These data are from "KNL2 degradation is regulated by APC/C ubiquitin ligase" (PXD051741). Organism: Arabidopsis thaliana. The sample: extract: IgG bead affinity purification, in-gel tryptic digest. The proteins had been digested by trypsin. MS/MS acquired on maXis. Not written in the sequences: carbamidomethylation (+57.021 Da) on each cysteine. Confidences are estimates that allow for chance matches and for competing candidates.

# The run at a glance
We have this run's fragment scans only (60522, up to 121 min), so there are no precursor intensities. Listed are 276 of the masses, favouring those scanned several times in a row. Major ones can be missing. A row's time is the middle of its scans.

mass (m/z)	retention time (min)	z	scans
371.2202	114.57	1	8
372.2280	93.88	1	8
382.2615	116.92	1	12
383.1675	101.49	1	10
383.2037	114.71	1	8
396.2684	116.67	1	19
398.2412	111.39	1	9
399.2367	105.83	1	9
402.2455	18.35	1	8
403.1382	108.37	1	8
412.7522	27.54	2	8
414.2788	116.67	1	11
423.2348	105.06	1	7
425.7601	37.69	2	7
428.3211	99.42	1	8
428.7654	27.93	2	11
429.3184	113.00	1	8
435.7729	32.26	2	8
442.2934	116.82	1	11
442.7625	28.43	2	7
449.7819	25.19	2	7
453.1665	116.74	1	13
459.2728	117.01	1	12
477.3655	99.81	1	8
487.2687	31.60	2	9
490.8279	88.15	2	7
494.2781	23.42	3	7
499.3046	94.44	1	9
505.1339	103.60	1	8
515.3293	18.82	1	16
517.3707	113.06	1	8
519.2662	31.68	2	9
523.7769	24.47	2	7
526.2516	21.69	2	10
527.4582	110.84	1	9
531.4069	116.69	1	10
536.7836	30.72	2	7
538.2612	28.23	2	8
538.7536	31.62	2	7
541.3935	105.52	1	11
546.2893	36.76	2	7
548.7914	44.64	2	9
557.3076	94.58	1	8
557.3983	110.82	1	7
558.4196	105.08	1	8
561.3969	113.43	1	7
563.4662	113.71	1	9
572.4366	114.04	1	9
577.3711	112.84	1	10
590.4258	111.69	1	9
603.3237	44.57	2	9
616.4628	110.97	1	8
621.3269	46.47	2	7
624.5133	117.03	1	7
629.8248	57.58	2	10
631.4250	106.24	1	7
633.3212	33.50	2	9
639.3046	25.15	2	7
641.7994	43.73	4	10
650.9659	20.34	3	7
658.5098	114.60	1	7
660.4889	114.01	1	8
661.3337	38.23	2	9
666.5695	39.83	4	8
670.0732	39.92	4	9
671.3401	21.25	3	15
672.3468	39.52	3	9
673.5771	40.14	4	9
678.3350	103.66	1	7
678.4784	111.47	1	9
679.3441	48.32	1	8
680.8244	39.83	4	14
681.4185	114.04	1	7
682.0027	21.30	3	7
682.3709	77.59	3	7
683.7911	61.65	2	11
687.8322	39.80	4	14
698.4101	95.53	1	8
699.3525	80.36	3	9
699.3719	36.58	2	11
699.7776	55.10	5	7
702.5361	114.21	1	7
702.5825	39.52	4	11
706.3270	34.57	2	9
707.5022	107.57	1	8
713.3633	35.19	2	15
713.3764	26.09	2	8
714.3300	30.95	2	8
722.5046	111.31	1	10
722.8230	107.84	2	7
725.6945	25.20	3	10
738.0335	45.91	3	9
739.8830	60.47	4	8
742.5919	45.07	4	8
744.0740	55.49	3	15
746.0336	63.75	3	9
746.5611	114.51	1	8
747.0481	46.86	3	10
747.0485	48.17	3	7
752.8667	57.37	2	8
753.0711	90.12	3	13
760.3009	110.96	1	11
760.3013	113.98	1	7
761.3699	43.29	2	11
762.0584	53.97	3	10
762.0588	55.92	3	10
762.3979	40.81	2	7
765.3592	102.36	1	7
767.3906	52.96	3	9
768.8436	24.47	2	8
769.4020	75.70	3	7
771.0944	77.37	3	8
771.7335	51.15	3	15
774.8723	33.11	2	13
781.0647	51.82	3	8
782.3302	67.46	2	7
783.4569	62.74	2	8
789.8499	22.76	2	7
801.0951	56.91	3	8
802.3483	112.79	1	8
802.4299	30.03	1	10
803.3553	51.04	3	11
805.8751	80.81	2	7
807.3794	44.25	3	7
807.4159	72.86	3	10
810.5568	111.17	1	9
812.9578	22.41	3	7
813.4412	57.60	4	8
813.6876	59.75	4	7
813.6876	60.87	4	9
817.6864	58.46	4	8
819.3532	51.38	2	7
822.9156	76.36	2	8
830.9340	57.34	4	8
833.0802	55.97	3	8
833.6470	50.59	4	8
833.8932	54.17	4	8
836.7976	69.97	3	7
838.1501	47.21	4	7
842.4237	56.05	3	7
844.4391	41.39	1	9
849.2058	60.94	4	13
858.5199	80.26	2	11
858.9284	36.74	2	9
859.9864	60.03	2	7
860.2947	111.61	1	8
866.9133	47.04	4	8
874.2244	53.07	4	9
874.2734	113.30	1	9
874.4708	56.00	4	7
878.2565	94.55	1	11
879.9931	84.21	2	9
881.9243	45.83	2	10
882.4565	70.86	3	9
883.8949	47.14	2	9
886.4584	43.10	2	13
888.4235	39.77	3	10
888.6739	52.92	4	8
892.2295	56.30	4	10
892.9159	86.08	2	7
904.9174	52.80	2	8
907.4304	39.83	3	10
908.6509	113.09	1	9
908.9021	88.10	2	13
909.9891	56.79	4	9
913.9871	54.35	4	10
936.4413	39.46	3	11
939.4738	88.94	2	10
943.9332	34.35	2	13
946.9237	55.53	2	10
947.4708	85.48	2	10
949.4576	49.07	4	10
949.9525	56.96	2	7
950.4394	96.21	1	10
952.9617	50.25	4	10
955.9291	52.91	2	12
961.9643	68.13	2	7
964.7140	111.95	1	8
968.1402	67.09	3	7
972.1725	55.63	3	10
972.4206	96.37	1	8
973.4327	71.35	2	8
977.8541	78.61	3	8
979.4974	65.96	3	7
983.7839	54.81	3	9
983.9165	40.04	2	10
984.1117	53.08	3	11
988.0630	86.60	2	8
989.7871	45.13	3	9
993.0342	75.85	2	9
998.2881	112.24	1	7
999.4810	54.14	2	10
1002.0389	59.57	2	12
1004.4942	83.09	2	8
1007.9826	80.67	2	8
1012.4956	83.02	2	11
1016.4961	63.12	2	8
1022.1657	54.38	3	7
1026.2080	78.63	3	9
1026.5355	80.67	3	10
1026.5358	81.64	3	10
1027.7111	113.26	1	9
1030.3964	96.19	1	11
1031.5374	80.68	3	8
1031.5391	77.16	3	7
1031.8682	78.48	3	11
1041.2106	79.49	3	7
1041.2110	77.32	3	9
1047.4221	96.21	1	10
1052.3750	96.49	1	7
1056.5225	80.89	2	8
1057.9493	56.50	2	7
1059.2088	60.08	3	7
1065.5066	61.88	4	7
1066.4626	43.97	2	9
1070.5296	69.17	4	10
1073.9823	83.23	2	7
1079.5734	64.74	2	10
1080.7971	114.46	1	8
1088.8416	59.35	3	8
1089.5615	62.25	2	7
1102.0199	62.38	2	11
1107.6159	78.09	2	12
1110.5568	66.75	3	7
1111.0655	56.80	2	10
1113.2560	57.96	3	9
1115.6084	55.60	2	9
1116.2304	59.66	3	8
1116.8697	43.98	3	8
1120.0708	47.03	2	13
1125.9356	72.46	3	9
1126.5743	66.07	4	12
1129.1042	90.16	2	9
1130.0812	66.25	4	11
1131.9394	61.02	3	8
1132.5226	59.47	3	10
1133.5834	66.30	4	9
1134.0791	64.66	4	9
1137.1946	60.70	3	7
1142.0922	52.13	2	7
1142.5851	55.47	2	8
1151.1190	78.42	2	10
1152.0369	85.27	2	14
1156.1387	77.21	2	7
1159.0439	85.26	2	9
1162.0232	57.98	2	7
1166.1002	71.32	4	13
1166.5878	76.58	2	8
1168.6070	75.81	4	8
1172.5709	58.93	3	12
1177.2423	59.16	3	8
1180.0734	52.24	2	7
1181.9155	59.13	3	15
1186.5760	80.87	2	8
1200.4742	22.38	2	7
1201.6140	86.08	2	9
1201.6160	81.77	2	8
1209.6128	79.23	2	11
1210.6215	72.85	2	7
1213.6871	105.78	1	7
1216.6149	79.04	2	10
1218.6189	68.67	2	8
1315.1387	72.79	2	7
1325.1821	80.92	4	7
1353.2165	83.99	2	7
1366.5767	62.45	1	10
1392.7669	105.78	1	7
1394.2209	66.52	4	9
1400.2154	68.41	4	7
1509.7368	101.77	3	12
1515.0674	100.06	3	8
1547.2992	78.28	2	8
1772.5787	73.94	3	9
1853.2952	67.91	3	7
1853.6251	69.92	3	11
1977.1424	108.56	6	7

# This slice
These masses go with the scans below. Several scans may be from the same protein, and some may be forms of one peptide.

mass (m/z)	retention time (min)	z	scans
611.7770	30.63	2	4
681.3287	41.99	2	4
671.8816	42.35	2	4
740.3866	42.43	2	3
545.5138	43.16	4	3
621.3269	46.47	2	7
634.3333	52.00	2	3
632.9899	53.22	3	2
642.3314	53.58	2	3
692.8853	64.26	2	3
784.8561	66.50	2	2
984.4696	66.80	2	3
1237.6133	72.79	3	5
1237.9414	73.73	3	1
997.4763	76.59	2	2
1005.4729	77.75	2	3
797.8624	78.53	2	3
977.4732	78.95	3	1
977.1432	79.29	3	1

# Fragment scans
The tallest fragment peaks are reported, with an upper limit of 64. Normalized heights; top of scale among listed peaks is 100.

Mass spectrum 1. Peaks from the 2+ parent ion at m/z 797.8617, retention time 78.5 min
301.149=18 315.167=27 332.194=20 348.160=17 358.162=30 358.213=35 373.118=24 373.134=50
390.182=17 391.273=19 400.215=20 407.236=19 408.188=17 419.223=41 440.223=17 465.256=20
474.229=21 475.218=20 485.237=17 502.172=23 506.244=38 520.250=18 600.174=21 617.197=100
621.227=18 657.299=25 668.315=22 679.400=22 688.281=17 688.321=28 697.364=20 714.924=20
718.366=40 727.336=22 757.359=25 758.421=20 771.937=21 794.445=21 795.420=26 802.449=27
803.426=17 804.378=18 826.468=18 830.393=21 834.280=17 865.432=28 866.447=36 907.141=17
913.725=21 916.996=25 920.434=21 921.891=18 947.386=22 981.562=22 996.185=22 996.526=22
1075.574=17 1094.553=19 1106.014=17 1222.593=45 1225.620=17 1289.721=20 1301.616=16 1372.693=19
Top candidate: [Delta:H(2)C(2)]-CWEDIFDAISNAK
P(correct): 0.85
Other contenders: anything else 0.15
Source protein: Phospholipase D alpha 1 (PLDALPHA1, Q38882)
Assignments:
- 332.194: y3
- 419.223: y4
- 718.366: y7
- 865.432: y8
- 1222.593: y11
- 373.134: b2
- 502.172: b3
- 617.197: b4
- 315.167: y3-NH3

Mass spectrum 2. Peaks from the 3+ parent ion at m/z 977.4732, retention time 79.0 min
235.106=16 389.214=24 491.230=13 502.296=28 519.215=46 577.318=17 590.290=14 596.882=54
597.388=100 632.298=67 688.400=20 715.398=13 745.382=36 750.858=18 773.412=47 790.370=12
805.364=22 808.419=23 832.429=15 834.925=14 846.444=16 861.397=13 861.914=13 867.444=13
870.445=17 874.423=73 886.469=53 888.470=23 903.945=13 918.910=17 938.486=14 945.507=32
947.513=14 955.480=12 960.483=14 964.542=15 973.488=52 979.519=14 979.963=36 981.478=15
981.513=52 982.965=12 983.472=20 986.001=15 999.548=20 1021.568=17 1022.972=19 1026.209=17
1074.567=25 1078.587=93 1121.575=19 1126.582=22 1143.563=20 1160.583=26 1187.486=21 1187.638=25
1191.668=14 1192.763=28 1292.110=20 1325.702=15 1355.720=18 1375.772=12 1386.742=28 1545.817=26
Top candidate: AYIPVDQVIN[Deamidated]GEEVDQWVEILDNDR
P(correct): 0.75
Other contenders: anything else 0.25
Source protein: Phospholipase D alpha 1 (PLDALPHA1, Q38882), if the peptide is right
Assignments:
- 519.215: y4
- 632.298: y5
- 745.382: y6
- 874.423: y7
- 973.488: y8
- 1022.972: y17++
- 1292.110: y22++
- 235.106: b2
- 886.469: b8
- 999.548: b9
- 955.480: y8-H2O

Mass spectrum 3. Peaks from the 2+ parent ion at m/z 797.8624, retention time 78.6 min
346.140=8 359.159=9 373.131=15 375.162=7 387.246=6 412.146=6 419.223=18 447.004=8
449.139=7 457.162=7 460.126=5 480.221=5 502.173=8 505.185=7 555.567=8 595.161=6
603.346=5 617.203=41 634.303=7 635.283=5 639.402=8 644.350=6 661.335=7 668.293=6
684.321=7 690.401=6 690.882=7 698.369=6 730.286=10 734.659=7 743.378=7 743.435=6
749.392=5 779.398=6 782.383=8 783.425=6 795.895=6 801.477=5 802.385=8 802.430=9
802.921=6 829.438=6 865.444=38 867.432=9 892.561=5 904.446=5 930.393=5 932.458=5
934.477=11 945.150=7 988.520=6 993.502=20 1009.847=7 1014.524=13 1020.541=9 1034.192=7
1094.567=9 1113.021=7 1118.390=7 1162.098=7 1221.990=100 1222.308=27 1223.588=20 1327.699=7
Same precursor as scan 1 and at about the same time. The peaks in common include that scan's b2, b3, b4, y4 and y8.
Top candidate: [Delta:H(2)C(2)]-CWEDIFDAISNAK
P(correct): 0.90
Other contenders: none close
Source protein: Phospholipase D alpha 1 (PLDALPHA1, Q38882)
Assignments:
- 419.223: y4
- 603.346: y6
- 865.444: y8
- 373.131: b2
- 502.173: b3
- 617.203: b4
- 730.286: b5

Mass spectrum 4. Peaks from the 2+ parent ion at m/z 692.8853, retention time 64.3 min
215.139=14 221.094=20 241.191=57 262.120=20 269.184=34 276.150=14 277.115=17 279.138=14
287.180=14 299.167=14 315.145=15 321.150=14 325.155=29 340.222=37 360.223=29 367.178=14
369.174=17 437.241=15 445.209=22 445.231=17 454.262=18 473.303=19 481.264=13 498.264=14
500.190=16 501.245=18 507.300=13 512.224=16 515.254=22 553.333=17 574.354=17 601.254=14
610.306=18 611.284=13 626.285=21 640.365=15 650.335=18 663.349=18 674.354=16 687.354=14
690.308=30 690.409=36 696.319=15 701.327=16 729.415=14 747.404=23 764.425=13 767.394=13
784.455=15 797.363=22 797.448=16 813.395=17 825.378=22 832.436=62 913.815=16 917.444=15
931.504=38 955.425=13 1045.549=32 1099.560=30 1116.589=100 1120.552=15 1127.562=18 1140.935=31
Top candidate: [Acetyl]-ILANVEETIGVGK
P(correct): 0.85
Other contenders: anything else 0.15
Source protein: Phospholipase D alpha 1 (PLDALPHA1, Q38882) (or a close relative)
Assignments:
- 360.223: y4
- 473.303: y5
- 574.354: y6
- 832.436: y8
- 931.504: y9
- 1045.549: y10
- 1116.589: y11
- 269.184: b2
- 340.222: b3
- 454.262: b4
- 553.333: b5
- 1099.560: y11-NH3
- 437.241: b4-NH3
- 241.191: a2

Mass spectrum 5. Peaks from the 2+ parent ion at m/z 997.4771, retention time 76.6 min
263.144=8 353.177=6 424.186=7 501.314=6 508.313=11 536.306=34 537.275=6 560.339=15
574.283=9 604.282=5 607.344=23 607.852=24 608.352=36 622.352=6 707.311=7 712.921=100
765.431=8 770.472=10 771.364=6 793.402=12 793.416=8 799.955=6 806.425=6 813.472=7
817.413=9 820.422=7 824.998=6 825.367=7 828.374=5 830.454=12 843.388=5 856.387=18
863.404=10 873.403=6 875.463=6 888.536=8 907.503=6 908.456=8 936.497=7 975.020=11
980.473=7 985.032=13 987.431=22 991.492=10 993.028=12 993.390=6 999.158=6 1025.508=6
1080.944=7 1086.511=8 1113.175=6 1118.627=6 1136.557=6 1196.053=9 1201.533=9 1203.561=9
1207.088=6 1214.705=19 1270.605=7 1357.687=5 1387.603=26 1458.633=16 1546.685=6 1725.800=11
Top candidate: [Delta:H(2)C(2)]-LEGPIAWDVMYNFEQR
P(correct): 0.40
Other contenders: anything else 0.60
Source protein: Phospholipase D alpha 1 (PLDALPHA1, Q38882), if the peptide is right
Assignments:
- 856.387: y6
- 987.431: y7
- 1086.511: y8
- 1201.533: y9
- 1387.603: y10
- 1458.633: y11
- 1725.800: y14
- 863.404: y14++
- 536.306: b5
- 607.344: b6
- 793.416: b7
- 908.456: b8
- 508.313: a5
- 765.431: a7

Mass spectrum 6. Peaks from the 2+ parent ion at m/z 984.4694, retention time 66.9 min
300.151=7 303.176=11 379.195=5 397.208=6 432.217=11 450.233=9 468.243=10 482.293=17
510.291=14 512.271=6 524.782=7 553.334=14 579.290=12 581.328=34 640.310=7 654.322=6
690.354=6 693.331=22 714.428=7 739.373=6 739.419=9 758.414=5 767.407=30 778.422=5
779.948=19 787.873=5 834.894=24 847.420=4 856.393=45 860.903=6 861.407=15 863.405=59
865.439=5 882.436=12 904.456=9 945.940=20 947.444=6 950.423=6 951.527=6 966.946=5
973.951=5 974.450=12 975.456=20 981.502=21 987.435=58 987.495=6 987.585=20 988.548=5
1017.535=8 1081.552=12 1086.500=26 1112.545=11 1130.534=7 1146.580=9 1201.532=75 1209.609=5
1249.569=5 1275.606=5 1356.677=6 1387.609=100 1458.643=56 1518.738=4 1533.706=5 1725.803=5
Top candidate: LEGPIAWDVMYNFEQR
P(correct): 0.99
Other contenders: none close
Source protein: Phospholipase D alpha 1 (PLDALPHA1, Q38882)
Assignments:
- 303.176: y2
- 432.217: y3
- 579.290: y4
- 693.331: y5
- 856.393: y6
- 987.435: y7
- 1086.500: y8
- 1201.532: y9
- 1387.609: y10
- 1458.643: y11
- 834.894: y13++
- 1725.803: y14
- 863.405: y14++
- 397.208: b4
- 510.291: b5
- 581.328: b6
- 767.407: b7
- 882.436: b8
- 981.502: b9
- 1112.545: b10
- 1275.606: b11
- 379.195: b4-H2O
- 482.293: a5
- 553.334: a6
- 975.456: parent-H2O++

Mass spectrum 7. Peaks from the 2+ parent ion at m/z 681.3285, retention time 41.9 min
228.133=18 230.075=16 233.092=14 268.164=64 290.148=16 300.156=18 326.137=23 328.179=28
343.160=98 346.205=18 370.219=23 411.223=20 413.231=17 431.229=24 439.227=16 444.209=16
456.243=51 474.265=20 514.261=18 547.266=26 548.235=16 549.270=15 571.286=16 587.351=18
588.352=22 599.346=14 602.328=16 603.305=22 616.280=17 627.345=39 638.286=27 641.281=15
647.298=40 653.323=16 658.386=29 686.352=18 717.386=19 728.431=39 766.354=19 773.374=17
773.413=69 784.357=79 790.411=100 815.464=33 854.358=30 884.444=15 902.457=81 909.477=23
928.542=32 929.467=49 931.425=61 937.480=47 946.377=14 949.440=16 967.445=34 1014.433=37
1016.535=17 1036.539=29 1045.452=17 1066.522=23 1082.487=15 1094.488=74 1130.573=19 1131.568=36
Top candidate: [Delta:H(2)C(2)]-LQYFHVEEDR
P(correct): 0.80
Other contenders: anything else 0.20
Source protein: Phospholipase D alpha 1 (PLDALPHA1, Q38882), if the peptide is right
Assignments:
- 290.148: y2
- 548.235: y4
- 647.298: y5
- 784.357: y6
- 931.425: y7
- 1094.488: y8
- 268.164: b2
- 431.229: b3
- 766.354: y6-H2O
- 547.266: int(YFHV)

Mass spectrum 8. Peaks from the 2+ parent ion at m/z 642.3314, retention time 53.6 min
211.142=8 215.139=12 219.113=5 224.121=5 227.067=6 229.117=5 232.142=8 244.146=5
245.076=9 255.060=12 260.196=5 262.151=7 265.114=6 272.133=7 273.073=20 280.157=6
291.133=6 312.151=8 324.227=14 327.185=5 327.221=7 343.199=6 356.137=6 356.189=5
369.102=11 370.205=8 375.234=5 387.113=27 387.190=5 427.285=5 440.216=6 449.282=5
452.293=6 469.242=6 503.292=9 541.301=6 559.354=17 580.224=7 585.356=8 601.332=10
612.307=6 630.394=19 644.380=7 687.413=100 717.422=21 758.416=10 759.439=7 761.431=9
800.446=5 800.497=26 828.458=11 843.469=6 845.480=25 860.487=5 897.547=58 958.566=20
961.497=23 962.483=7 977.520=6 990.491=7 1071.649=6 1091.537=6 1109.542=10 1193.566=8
Top candidate: [Acetyl]-DDNPIGATLIGR
P(correct): 0.75
Other contenders: anything else 0.25
Source protein: Phospholipase D alpha 1 (PLDALPHA1, Q38882), if the peptide is right
Assignments:
- 232.142: y2
- 559.354: y5
- 630.394: y6
- 687.413: y7
- 800.497: y8
- 897.547: y9
- 449.282: y9++
- 273.073: b2
- 387.113: b3
- 1109.542: b11
- 255.060: b2-H2O
- 369.102: b3-H2O
- 580.224: b5-NH3
- 1091.537: b11-H2O
- 245.076: a2
- 211.142: int(PI)
- 215.139: int(TL)
- 343.199: int(IGAT)
- 440.216: int(DNPI)

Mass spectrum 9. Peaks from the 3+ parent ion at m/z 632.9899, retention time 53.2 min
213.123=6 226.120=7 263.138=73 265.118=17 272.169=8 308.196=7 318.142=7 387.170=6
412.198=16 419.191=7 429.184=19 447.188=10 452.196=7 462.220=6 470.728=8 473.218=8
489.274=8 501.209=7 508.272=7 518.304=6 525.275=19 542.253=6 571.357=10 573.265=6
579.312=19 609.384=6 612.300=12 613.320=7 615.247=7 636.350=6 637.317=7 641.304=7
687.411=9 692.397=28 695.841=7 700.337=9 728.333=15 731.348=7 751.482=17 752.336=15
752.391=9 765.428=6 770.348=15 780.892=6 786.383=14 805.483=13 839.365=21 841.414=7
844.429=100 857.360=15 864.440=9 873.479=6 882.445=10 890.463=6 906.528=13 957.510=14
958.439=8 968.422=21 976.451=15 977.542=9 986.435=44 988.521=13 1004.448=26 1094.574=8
Top candidate: [Delta:H(2)C(2)]-VSLYQDAHIPDNFVPR
P(correct): 0.80
Other contenders: anything else 0.20
Source protein: Phospholipase D alpha 1 (PLDALPHA1, Q38882), if the peptide is right
Assignments:
- 272.169: y2
- 518.304: y4
- 844.429: y7
- 957.510: y8
- 1094.574: y9
- 786.383: y13++
- 213.123: b2
- 489.274: b4
- 470.728: b8++
- 695.841: y12-H2O++
- 308.196: b3-H2O
- 462.220: b8-NH3++
- 573.265: int(PDNFV)

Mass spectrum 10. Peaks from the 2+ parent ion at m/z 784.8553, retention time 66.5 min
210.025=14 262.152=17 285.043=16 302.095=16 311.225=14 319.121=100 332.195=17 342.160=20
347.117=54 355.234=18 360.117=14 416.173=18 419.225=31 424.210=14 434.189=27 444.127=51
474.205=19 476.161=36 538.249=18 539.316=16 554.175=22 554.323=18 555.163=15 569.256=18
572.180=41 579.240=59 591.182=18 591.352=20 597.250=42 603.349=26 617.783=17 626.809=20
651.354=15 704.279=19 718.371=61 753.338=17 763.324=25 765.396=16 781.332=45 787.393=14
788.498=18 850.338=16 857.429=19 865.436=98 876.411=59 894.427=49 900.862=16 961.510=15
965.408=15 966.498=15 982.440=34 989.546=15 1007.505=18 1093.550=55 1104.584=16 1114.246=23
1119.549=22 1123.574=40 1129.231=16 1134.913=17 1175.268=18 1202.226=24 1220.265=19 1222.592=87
Against scan 1, this peptide measures about 26.01 Da lighter. Recurring here: scan 1's y3, y4, y7, y8 and y11. Moved by the same mass: scan 1's b2 to 347.117, b3 to 476.161, b4 to 591.182.
Top candidate: CWEDIFDAISNAK
P(correct): 0.99
Other contenders: none close
Source protein: Phospholipase D alpha 1 (PLDALPHA1, Q38882)
Assignments:
- 332.195: y3
- 419.225: y4
- 603.349: y6
- 718.371: y7
- 865.436: y8
- 1093.550: y10
- 1222.592: y11
- 347.117: b2
- 476.161: b3
- 591.182: b4
- 704.279: b5
- 961.510: y9-NH3
- 319.121: a2

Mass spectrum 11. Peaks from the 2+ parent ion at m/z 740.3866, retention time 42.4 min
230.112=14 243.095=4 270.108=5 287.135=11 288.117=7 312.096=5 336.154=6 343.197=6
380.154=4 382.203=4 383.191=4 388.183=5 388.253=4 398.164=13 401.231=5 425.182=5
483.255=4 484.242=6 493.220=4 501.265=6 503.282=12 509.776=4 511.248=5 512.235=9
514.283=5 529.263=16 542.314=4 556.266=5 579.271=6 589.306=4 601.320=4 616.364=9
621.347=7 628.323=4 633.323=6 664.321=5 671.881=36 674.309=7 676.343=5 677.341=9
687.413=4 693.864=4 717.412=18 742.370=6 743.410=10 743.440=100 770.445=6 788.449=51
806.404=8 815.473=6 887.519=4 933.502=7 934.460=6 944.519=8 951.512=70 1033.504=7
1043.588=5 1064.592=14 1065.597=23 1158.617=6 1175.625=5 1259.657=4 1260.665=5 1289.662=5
Top candidate: GETQLYATIDLQK
P(correct): 0.99
Other contenders: none close
Source protein: Phospholipase D alpha 1 (PLDALPHA1, Q38882)
Assignments:
- 388.253: y3
- 503.282: y4
- 616.364: y5
- 717.412: y6
- 788.449: y7
- 951.512: y8
- 1064.592: y9
- 288.117: b3
- 529.263: b5
- 770.445: y7-H2O
- 933.502: y8-H2O
- 1175.625: y10-NH3
- 270.108: b3-H2O
- 398.164: b4-H2O
- 511.248: b5-H2O
- 512.235: b5-NH3
- 674.309: b6-H2O
- 501.265: a5
- 336.154: int(YAT)
- 343.197: int(TQL)

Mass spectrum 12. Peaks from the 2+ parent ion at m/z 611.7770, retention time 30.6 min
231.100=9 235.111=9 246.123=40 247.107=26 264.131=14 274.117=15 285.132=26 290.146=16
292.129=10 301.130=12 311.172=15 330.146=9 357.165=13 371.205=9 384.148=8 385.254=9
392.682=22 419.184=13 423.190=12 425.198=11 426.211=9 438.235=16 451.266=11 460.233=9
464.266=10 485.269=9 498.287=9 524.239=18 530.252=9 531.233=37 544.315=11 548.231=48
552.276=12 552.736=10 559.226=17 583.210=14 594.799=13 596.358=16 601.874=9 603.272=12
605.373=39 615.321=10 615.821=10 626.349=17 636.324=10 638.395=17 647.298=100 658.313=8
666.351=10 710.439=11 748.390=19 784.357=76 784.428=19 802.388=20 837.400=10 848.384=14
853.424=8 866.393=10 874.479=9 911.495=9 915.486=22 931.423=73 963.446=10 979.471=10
Top candidate: QYFHVEEDR
P(correct): 0.99
Other contenders: none close
Source protein: Phospholipase D alpha 1 (PLDALPHA1, Q38882)
Assignments:
- 290.146: y2
- 419.184: y3
- 548.231: y4
- 647.298: y5
- 784.357: y6
- 392.682: y6++
- 931.423: y7
- 292.129: b2
- 274.117: b2-H2O
- 559.226: b4-NH3
- 264.131: a2

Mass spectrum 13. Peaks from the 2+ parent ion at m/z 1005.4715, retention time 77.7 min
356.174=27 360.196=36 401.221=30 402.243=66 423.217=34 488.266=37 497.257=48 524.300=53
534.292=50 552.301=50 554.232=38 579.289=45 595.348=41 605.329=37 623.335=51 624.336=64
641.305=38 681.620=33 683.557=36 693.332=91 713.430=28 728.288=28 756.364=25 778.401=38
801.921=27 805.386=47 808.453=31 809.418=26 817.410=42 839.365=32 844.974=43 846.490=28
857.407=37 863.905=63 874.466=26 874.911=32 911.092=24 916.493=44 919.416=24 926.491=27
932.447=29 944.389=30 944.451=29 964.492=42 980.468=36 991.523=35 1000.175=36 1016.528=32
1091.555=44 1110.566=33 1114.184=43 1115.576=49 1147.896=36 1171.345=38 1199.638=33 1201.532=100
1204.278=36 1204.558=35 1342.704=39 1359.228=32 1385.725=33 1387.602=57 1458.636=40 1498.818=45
Top candidate: [Acetyl]-LEGPIAWDVMYNFEQR
P(correct): 0.35
Other contenders: anything else 0.65
Source protein: Phospholipase D alpha 1 (PLDALPHA1, Q38882), if the peptide is right
Assignments:
- 579.289: y4
- 693.332: y5
- 1201.532: y9
- 1387.602: y10
- 1458.636: y11
- 552.301: b5
- 623.335: b6
- 809.418: b7
- 839.365: y6-NH3
- 919.416: y15-NH3++
- 534.292: b5-H2O
- 605.329: b6-H2O
- 595.348: a6

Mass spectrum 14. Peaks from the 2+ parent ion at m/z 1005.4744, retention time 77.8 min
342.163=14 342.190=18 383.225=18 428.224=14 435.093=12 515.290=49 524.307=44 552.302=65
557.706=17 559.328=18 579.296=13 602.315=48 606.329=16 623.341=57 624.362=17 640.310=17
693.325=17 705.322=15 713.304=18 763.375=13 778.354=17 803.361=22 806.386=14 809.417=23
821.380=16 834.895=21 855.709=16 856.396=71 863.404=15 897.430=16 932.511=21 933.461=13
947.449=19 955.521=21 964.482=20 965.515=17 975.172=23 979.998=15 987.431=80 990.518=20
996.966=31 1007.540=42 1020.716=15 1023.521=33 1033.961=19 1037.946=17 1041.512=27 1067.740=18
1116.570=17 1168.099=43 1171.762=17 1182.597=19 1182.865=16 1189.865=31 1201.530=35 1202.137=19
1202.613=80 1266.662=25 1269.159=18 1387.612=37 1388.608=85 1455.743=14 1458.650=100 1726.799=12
Against scan 6, the neutral mass is about 42.01 Da heavier. Recurring here: scan 6's y5, y6, y7, y9, y10, y11, y13++ and y14++. Shifted by that mass: scan 6's b5 to 552.302, b6 to 623.341, b7 to 809.417, b9 to 1023.521.
Top candidate: [Acetyl]-LEGPIAWDVMYNFEQR
P(correct): 0.90
Other contenders: none close
Source protein: Phospholipase D alpha 1 (PLDALPHA1, Q38882)
Assignments:
- 579.296: y4
- 693.325: y5
- 856.396: y6
- 987.431: y7
- 1201.530: y9
- 1387.612: y10
- 1458.650: y11
- 834.895: y13++
- 863.404: y14++
- 342.163: b3
- 552.302: b5
- 623.341: b6
- 809.417: b7
- 1023.521: b9
- 524.307: a5
- 996.966: parent-NH3++

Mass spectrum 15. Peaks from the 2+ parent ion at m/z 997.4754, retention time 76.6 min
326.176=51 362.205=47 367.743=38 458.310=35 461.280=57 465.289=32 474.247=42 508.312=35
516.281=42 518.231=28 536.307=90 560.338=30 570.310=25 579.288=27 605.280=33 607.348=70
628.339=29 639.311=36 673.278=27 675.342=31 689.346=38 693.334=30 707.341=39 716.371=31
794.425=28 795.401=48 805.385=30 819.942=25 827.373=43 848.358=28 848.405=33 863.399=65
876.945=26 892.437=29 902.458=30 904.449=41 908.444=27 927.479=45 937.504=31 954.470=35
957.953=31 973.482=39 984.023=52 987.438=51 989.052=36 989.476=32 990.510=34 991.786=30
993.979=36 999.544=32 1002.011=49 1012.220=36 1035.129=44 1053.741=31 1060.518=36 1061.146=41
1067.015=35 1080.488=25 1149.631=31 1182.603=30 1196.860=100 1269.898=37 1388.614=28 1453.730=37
Relative to scan 6, the neutral mass is about 26.01 Da heavier. Recurring here: scan 6's y4, y5, y7 and y14++. Moved by the same mass: that scan's b5 to 536.307, b6 to 607.348, b8 to 908.444.
Top candidate: [Delta:H(2)C(2)]-LEGPIAWDVMYNFEQR
P(correct): 0.90
Other contenders: none close
Source protein: Phospholipase D alpha 1 (PLDALPHA1, Q38882)
Assignments:
- 579.288: y4
- 693.334: y5
- 987.438: y7
- 863.399: y14++
- 326.176: b3
- 536.307: b5
- 607.348: b6
- 908.444: b8
- 508.312: a5

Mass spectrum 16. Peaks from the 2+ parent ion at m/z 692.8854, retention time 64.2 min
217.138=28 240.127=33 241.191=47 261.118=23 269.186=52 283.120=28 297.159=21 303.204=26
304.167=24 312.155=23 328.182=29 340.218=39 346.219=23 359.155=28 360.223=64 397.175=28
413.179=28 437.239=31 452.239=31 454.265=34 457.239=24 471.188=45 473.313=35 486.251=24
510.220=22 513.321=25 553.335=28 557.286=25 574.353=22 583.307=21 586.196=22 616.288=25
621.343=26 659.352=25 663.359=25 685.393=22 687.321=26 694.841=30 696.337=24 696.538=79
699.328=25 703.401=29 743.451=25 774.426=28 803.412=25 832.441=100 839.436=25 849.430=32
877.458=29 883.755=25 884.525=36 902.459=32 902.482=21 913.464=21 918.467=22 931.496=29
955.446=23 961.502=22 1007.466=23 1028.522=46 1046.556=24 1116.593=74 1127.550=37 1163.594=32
Same precursor as scan 4 and at about the same time. Recurring here: scan 4's b4, b5, y4, y5, y6, y8, y9 and y11.
Top candidate: [Acetyl]-ILANVEETIGVGK
P(correct): 0.85
Other contenders: anything else 0.15
Source protein: Phospholipase D alpha 1 (PLDALPHA1, Q38882) (or a close relative)
Assignments:
- 303.204: y3
- 360.223: y4
- 473.313: y5
- 574.353: y6
- 703.401: y7
- 832.441: y8
- 931.496: y9
- 1116.593: y11
- 269.186: b2
- 340.218: b3
- 454.265: b4
- 553.335: b5
- 685.393: y7-H2O
- 1028.522: y10-NH3
- 437.239: b4-NH3
- 241.191: a2

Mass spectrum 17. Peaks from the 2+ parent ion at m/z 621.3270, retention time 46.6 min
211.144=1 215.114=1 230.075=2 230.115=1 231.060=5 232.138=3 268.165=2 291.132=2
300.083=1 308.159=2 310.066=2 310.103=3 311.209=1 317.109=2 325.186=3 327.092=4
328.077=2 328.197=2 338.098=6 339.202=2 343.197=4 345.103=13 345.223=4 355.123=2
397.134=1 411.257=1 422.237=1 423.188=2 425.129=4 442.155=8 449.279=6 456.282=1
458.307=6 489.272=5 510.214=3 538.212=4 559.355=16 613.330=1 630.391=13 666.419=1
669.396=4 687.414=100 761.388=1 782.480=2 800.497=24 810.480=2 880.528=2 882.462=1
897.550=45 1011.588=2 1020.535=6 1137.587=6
Top candidate: DDNPIGATLIGR
P(correct): 0.99
Other contenders: none close
Source protein: Phospholipase D alpha 1 (PLDALPHA1, Q38882)
Assignments:
- 232.138: y2
- 345.223: y3
- 458.307: y4
- 559.355: y5
- 630.391: y6
- 687.414: y7
- 800.497: y8
- 897.550: y9
- 449.279: y9++
- 1011.588: y10
- 231.060: b2
- 345.103: b3
- 442.155: b4
- 215.114: y2-NH3
- 328.197: y3-NH3
- 669.396: y7-H2O
- 782.480: y8-H2O
- 880.528: y9-NH3
- 327.092: b3-H2O
- 328.077: b3-NH3
- 425.129: b4-NH3
- 538.212: b5-NH3
- 317.109: a3
- 211.144: int(PI)
- 230.075: int(DN)
- 230.115: int(GAT)
- 268.165: int(PIG)
- 325.186: int(NPI)
- 339.202: int(PIGA)
- 343.197: int(IGAT)

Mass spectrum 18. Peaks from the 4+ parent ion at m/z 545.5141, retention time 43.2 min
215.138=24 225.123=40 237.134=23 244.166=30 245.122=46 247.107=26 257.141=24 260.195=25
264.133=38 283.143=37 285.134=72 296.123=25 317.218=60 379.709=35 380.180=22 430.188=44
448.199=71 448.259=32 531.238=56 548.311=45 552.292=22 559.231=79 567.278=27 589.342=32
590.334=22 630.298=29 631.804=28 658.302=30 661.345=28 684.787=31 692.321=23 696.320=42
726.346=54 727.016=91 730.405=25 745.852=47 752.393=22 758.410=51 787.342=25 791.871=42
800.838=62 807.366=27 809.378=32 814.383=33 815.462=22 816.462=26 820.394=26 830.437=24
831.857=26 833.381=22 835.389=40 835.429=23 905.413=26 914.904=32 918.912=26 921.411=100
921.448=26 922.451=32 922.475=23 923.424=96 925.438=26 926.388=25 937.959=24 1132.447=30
Top candidate: LQYFHVEEDRNWNMGIK
P(correct): 0.99
Other contenders: none close
Source protein: Phospholipase D alpha 1 (PLDALPHA1, Q38882)
Assignments:
- 260.195: y2
- 317.218: y3
- 448.259: y4
- 567.278: y9++
- 631.804: y10++
- 696.320: y11++
- 745.852: y12++
- 814.383: y13++
- 552.292: b4
- 809.378: b12++
- 225.123: b2-NH3
- 727.016: parent+++

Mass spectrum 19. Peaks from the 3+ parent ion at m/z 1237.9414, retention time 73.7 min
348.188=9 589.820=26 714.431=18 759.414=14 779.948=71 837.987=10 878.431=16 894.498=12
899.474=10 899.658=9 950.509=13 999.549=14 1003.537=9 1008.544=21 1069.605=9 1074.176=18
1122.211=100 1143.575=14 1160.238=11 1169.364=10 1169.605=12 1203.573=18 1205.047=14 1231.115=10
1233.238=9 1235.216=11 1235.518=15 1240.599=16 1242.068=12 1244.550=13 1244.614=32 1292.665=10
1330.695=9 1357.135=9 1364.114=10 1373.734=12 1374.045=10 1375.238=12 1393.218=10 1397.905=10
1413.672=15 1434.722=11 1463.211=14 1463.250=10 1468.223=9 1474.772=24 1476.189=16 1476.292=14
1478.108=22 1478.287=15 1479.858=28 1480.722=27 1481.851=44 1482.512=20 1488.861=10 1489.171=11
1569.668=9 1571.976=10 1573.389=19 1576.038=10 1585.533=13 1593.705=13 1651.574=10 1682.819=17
Top candidate: AYIPVDQVIN[Deamidated]GEEVDQWVEILDNDRNPIQGGSK
P(correct): 0.25
Other contenders: AYIPVDQVINGEEVDQWVEILDNDRN[Deamidated]PIQGGSK 0.15; AYIPVDQVINGEEVDQWVEILDN[Deamidated]DRNPIQGGSK 0.10; anything else 0.50
The fragments leave the site open.
Source protein: Phospholipase D alpha 1 (PLDALPHA1, Q38882), if the peptide is right
Assignments, taking the likeliest candidate:
- 1357.135: y24++
- 1413.672: y25++
- 1463.211: y26++
- 1122.211: y30+++
- 348.188: b3
- 999.549: b9
- 1682.819: b29++

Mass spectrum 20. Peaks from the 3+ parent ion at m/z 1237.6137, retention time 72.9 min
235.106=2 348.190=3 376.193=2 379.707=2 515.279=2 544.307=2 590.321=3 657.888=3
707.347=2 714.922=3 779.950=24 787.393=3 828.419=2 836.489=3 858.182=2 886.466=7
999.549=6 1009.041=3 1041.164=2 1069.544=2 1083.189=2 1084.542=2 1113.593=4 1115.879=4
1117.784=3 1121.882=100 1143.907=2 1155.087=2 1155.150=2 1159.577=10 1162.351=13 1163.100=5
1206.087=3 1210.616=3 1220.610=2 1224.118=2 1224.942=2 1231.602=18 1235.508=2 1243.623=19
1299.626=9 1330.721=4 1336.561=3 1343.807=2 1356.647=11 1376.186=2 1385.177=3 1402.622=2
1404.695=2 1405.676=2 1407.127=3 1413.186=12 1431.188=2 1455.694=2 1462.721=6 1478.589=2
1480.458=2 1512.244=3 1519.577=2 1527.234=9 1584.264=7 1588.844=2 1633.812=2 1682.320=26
Top candidate: AYIPVDQVINGEEVDQWVEILDNDRNPIQGGSK
P(correct): 0.90
Other contenders: none close
Source protein: Phospholipase D alpha 1 (PLDALPHA1, Q38882)
Assignments:
- 707.347: y13++
- 828.419: y15++
- 1299.626: y23++
- 1356.647: y24++
- 1413.186: y25++
- 1462.721: y26++
- 1584.264: y28++
- 1633.812: y29++
- 1121.882: y30+++
- 1159.577: y31+++
- 235.106: b2
- 348.190: b3
- 544.307: b5
- 787.393: b7
- 886.466: b8
- 999.549: b9
- 1113.593: b10
- 1682.320: b29++
- 1231.602: parent-H2O+++

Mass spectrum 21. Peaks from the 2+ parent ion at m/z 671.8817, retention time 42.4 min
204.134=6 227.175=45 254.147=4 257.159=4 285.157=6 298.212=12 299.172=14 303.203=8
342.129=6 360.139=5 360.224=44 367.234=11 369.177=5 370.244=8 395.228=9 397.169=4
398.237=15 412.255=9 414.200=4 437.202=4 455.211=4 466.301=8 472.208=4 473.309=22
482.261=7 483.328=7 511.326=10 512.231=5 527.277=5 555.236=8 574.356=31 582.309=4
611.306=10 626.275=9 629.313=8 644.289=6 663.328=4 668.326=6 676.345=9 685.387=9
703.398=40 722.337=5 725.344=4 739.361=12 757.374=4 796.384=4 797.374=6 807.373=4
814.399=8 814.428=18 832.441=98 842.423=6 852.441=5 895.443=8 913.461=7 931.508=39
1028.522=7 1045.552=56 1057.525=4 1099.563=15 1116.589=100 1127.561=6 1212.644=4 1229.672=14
Compared with scan 4, the neutral mass is about 42.01 Da lighter. The peaks in common include that scan's y4, y5, y6, y8, y9, y10 and y11. Moved by the same mass: scan 4's b2 to 227.175, b3 to 298.212, b4 to 412.255, b5 to 511.326.
Top candidate: ILANVEETIGVGK
P(correct): 0.99
Other contenders: none close
Source protein: Phospholipase D alpha 1 (PLDALPHA1, Q38882) (or a close relative)
Assignments:
- 204.134: y2
- 303.203: y3
- 360.224: y4
- 473.309: y5
- 574.356: y6
- 703.398: y7
- 832.441: y8
- 931.508: y9
- 1045.552: y10
- 1116.589: y11
- 1229.672: y12
- 227.175: b2
- 298.212: b3
- 412.255: b4
- 511.326: b5
- 685.387: y7-H2O
- 814.428: y8-H2O
- 1028.522: y10-NH3
- 1099.563: y11-NH3
- 1212.644: y12-NH3
- 395.228: b4-NH3
- 852.441: b8-H2O
- 483.328: a5
- 285.157: int(ANV)
- 299.172: int(LAN)
- 342.129: int(EET-H2O)
- 360.139: int(EET)
- 398.237: int(LANV)
- 414.200: int(ANVE)

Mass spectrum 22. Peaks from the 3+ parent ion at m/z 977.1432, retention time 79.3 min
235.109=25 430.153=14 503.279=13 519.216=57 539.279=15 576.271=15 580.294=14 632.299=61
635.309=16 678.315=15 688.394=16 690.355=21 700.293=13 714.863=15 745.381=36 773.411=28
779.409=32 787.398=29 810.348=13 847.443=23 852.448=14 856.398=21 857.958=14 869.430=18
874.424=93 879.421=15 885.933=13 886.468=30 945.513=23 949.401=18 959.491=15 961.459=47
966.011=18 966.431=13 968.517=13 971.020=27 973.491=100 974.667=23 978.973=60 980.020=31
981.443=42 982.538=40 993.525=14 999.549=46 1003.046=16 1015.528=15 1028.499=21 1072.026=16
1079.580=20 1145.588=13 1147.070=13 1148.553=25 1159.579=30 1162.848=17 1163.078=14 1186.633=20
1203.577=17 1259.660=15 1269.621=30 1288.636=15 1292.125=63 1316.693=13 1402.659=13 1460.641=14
Against scan 20, this peptide measures about 781.41 Da lighter. The peaks in common include scan 20's b2, b7, b8 and b9. Moved by the same mass, divided by the ion's charge: scan 20's y26++ to 1072.026 (y18++ here).
Top candidate: AYIPVDQVINGEEVDQWVEILDNDR
P(correct): 0.90
Other contenders: none close
Source protein: Phospholipase D alpha 1 (PLDALPHA1, Q38882)
Assignments:
- 519.216: y4
- 632.299: y5
- 745.381: y6
- 874.424: y7
- 973.491: y8
- 1159.579: y9
- 580.294: y9++
- 1402.659: y11
- 1072.026: y18++
- 235.109: b2
- 787.398: b7
- 886.468: b8
- 999.549: b9
- 1269.621: y10-H2O
- 635.309: y10-H2O++
- 869.430: b8-NH3
- 982.538: b9-NH3
- 430.153: int(NGEE)
- 539.279: int(PVDQV)

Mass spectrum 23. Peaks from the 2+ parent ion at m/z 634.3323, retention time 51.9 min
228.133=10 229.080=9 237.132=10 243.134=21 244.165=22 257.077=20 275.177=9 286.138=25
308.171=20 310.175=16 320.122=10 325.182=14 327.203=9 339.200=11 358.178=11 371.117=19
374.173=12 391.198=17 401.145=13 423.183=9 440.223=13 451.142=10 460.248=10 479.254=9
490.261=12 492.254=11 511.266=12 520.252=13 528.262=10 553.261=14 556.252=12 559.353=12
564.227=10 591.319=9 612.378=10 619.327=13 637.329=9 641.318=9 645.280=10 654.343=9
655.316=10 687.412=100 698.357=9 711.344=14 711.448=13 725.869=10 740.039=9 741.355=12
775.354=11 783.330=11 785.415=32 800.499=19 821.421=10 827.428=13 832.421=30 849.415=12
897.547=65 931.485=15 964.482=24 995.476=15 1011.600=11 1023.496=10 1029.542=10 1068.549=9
Top candidate: [Delta:H(2)C(2)]-DDNPIGATLIGR
P(correct): 0.35
Other contenders: anything else 0.65
Source protein: Phospholipase D alpha 1 (PLDALPHA1, Q38882), if the peptide is right
Assignments:
- 559.353: y5
- 687.412: y7
- 800.499: y8
- 897.547: y9
- 1011.600: y10
- 257.077: b2
- 371.117: b3
- 612.378: y6-H2O
- 451.142: b4-NH3
- 564.227: b5-NH3
- 229.080: a2
- 339.200: int(PIGA)

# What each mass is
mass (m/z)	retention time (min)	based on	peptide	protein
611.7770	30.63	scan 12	QYFHVEEDR	PLDALPHA1
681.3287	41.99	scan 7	[Delta:H(2)C(2)]-LQYFHVEEDR (uncertain)	PLDALPHA1, if the peptide is right
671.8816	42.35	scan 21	ILANVEETIGVGK	PLDALPHA1 (or a close relative)
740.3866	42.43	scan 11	GETQLYATIDLQK	PLDALPHA1
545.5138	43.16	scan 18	LQYFHVEEDRNWNMGIK	PLDALPHA1
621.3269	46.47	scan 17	DDNPIGATLIGR	PLDALPHA1
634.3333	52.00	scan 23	[Delta:H(2)C(2)]-DDNPIGATLIGR (only a guess)	PLDALPHA1, if the peptide is right
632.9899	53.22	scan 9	[Delta:H(2)C(2)]-VSLYQDAHIPDNFVPR (uncertain)	PLDALPHA1, if the peptide is right
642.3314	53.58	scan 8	[Acetyl]-DDNPIGATLIGR (uncertain)	PLDALPHA1, if the peptide is right
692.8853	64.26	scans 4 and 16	[Acetyl]-ILANVEETIGVGK	PLDALPHA1 (or a close relative)
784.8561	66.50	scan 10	CWEDIFDAISNAK	PLDALPHA1
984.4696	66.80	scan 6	LEGPIAWDVMYNFEQR	PLDALPHA1
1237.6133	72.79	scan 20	AYIPVDQVINGEEVDQWVEILDNDRNPIQGGSK	PLDALPHA1
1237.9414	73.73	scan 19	AYIPVDQVIN[Deamidated]GEEVDQWVEILDNDRNPIQGGSK (only a guess)	PLDALPHA1, if the peptide is right
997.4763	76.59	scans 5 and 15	[Delta:H(2)C(2)]-LEGPIAWDVMYNFEQR	PLDALPHA1
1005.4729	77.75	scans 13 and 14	[Acetyl]-LEGPIAWDVMYNFEQR	PLDALPHA1
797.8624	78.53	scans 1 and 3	[Delta:H(2)C(2)]-CWEDIFDAISNAK	PLDALPHA1
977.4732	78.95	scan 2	AYIPVDQVIN[Deamidated]GEEVDQWVEILDNDR (uncertain)	PLDALPHA1, if the peptide is right
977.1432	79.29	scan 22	AYIPVDQVINGEEVDQWVEILDNDR	PLDALPHA1

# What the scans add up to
- Scans 1, 3, 4, 6, 10, 11, 12, 14, 15, 16, 17, 18, 20, 21 and 22: 9 peptides of Phospholipase D alpha 1 (PLDALPHA1, Q38882). These scans cover residues 33-58, 97-141, 146-162, 211-223 and 412-427 of its 810 residues. 1 of the peptides could also come from a close relative. Scans 2, 5, 7, 8, 9, 13, 19 and 23 may belong here too.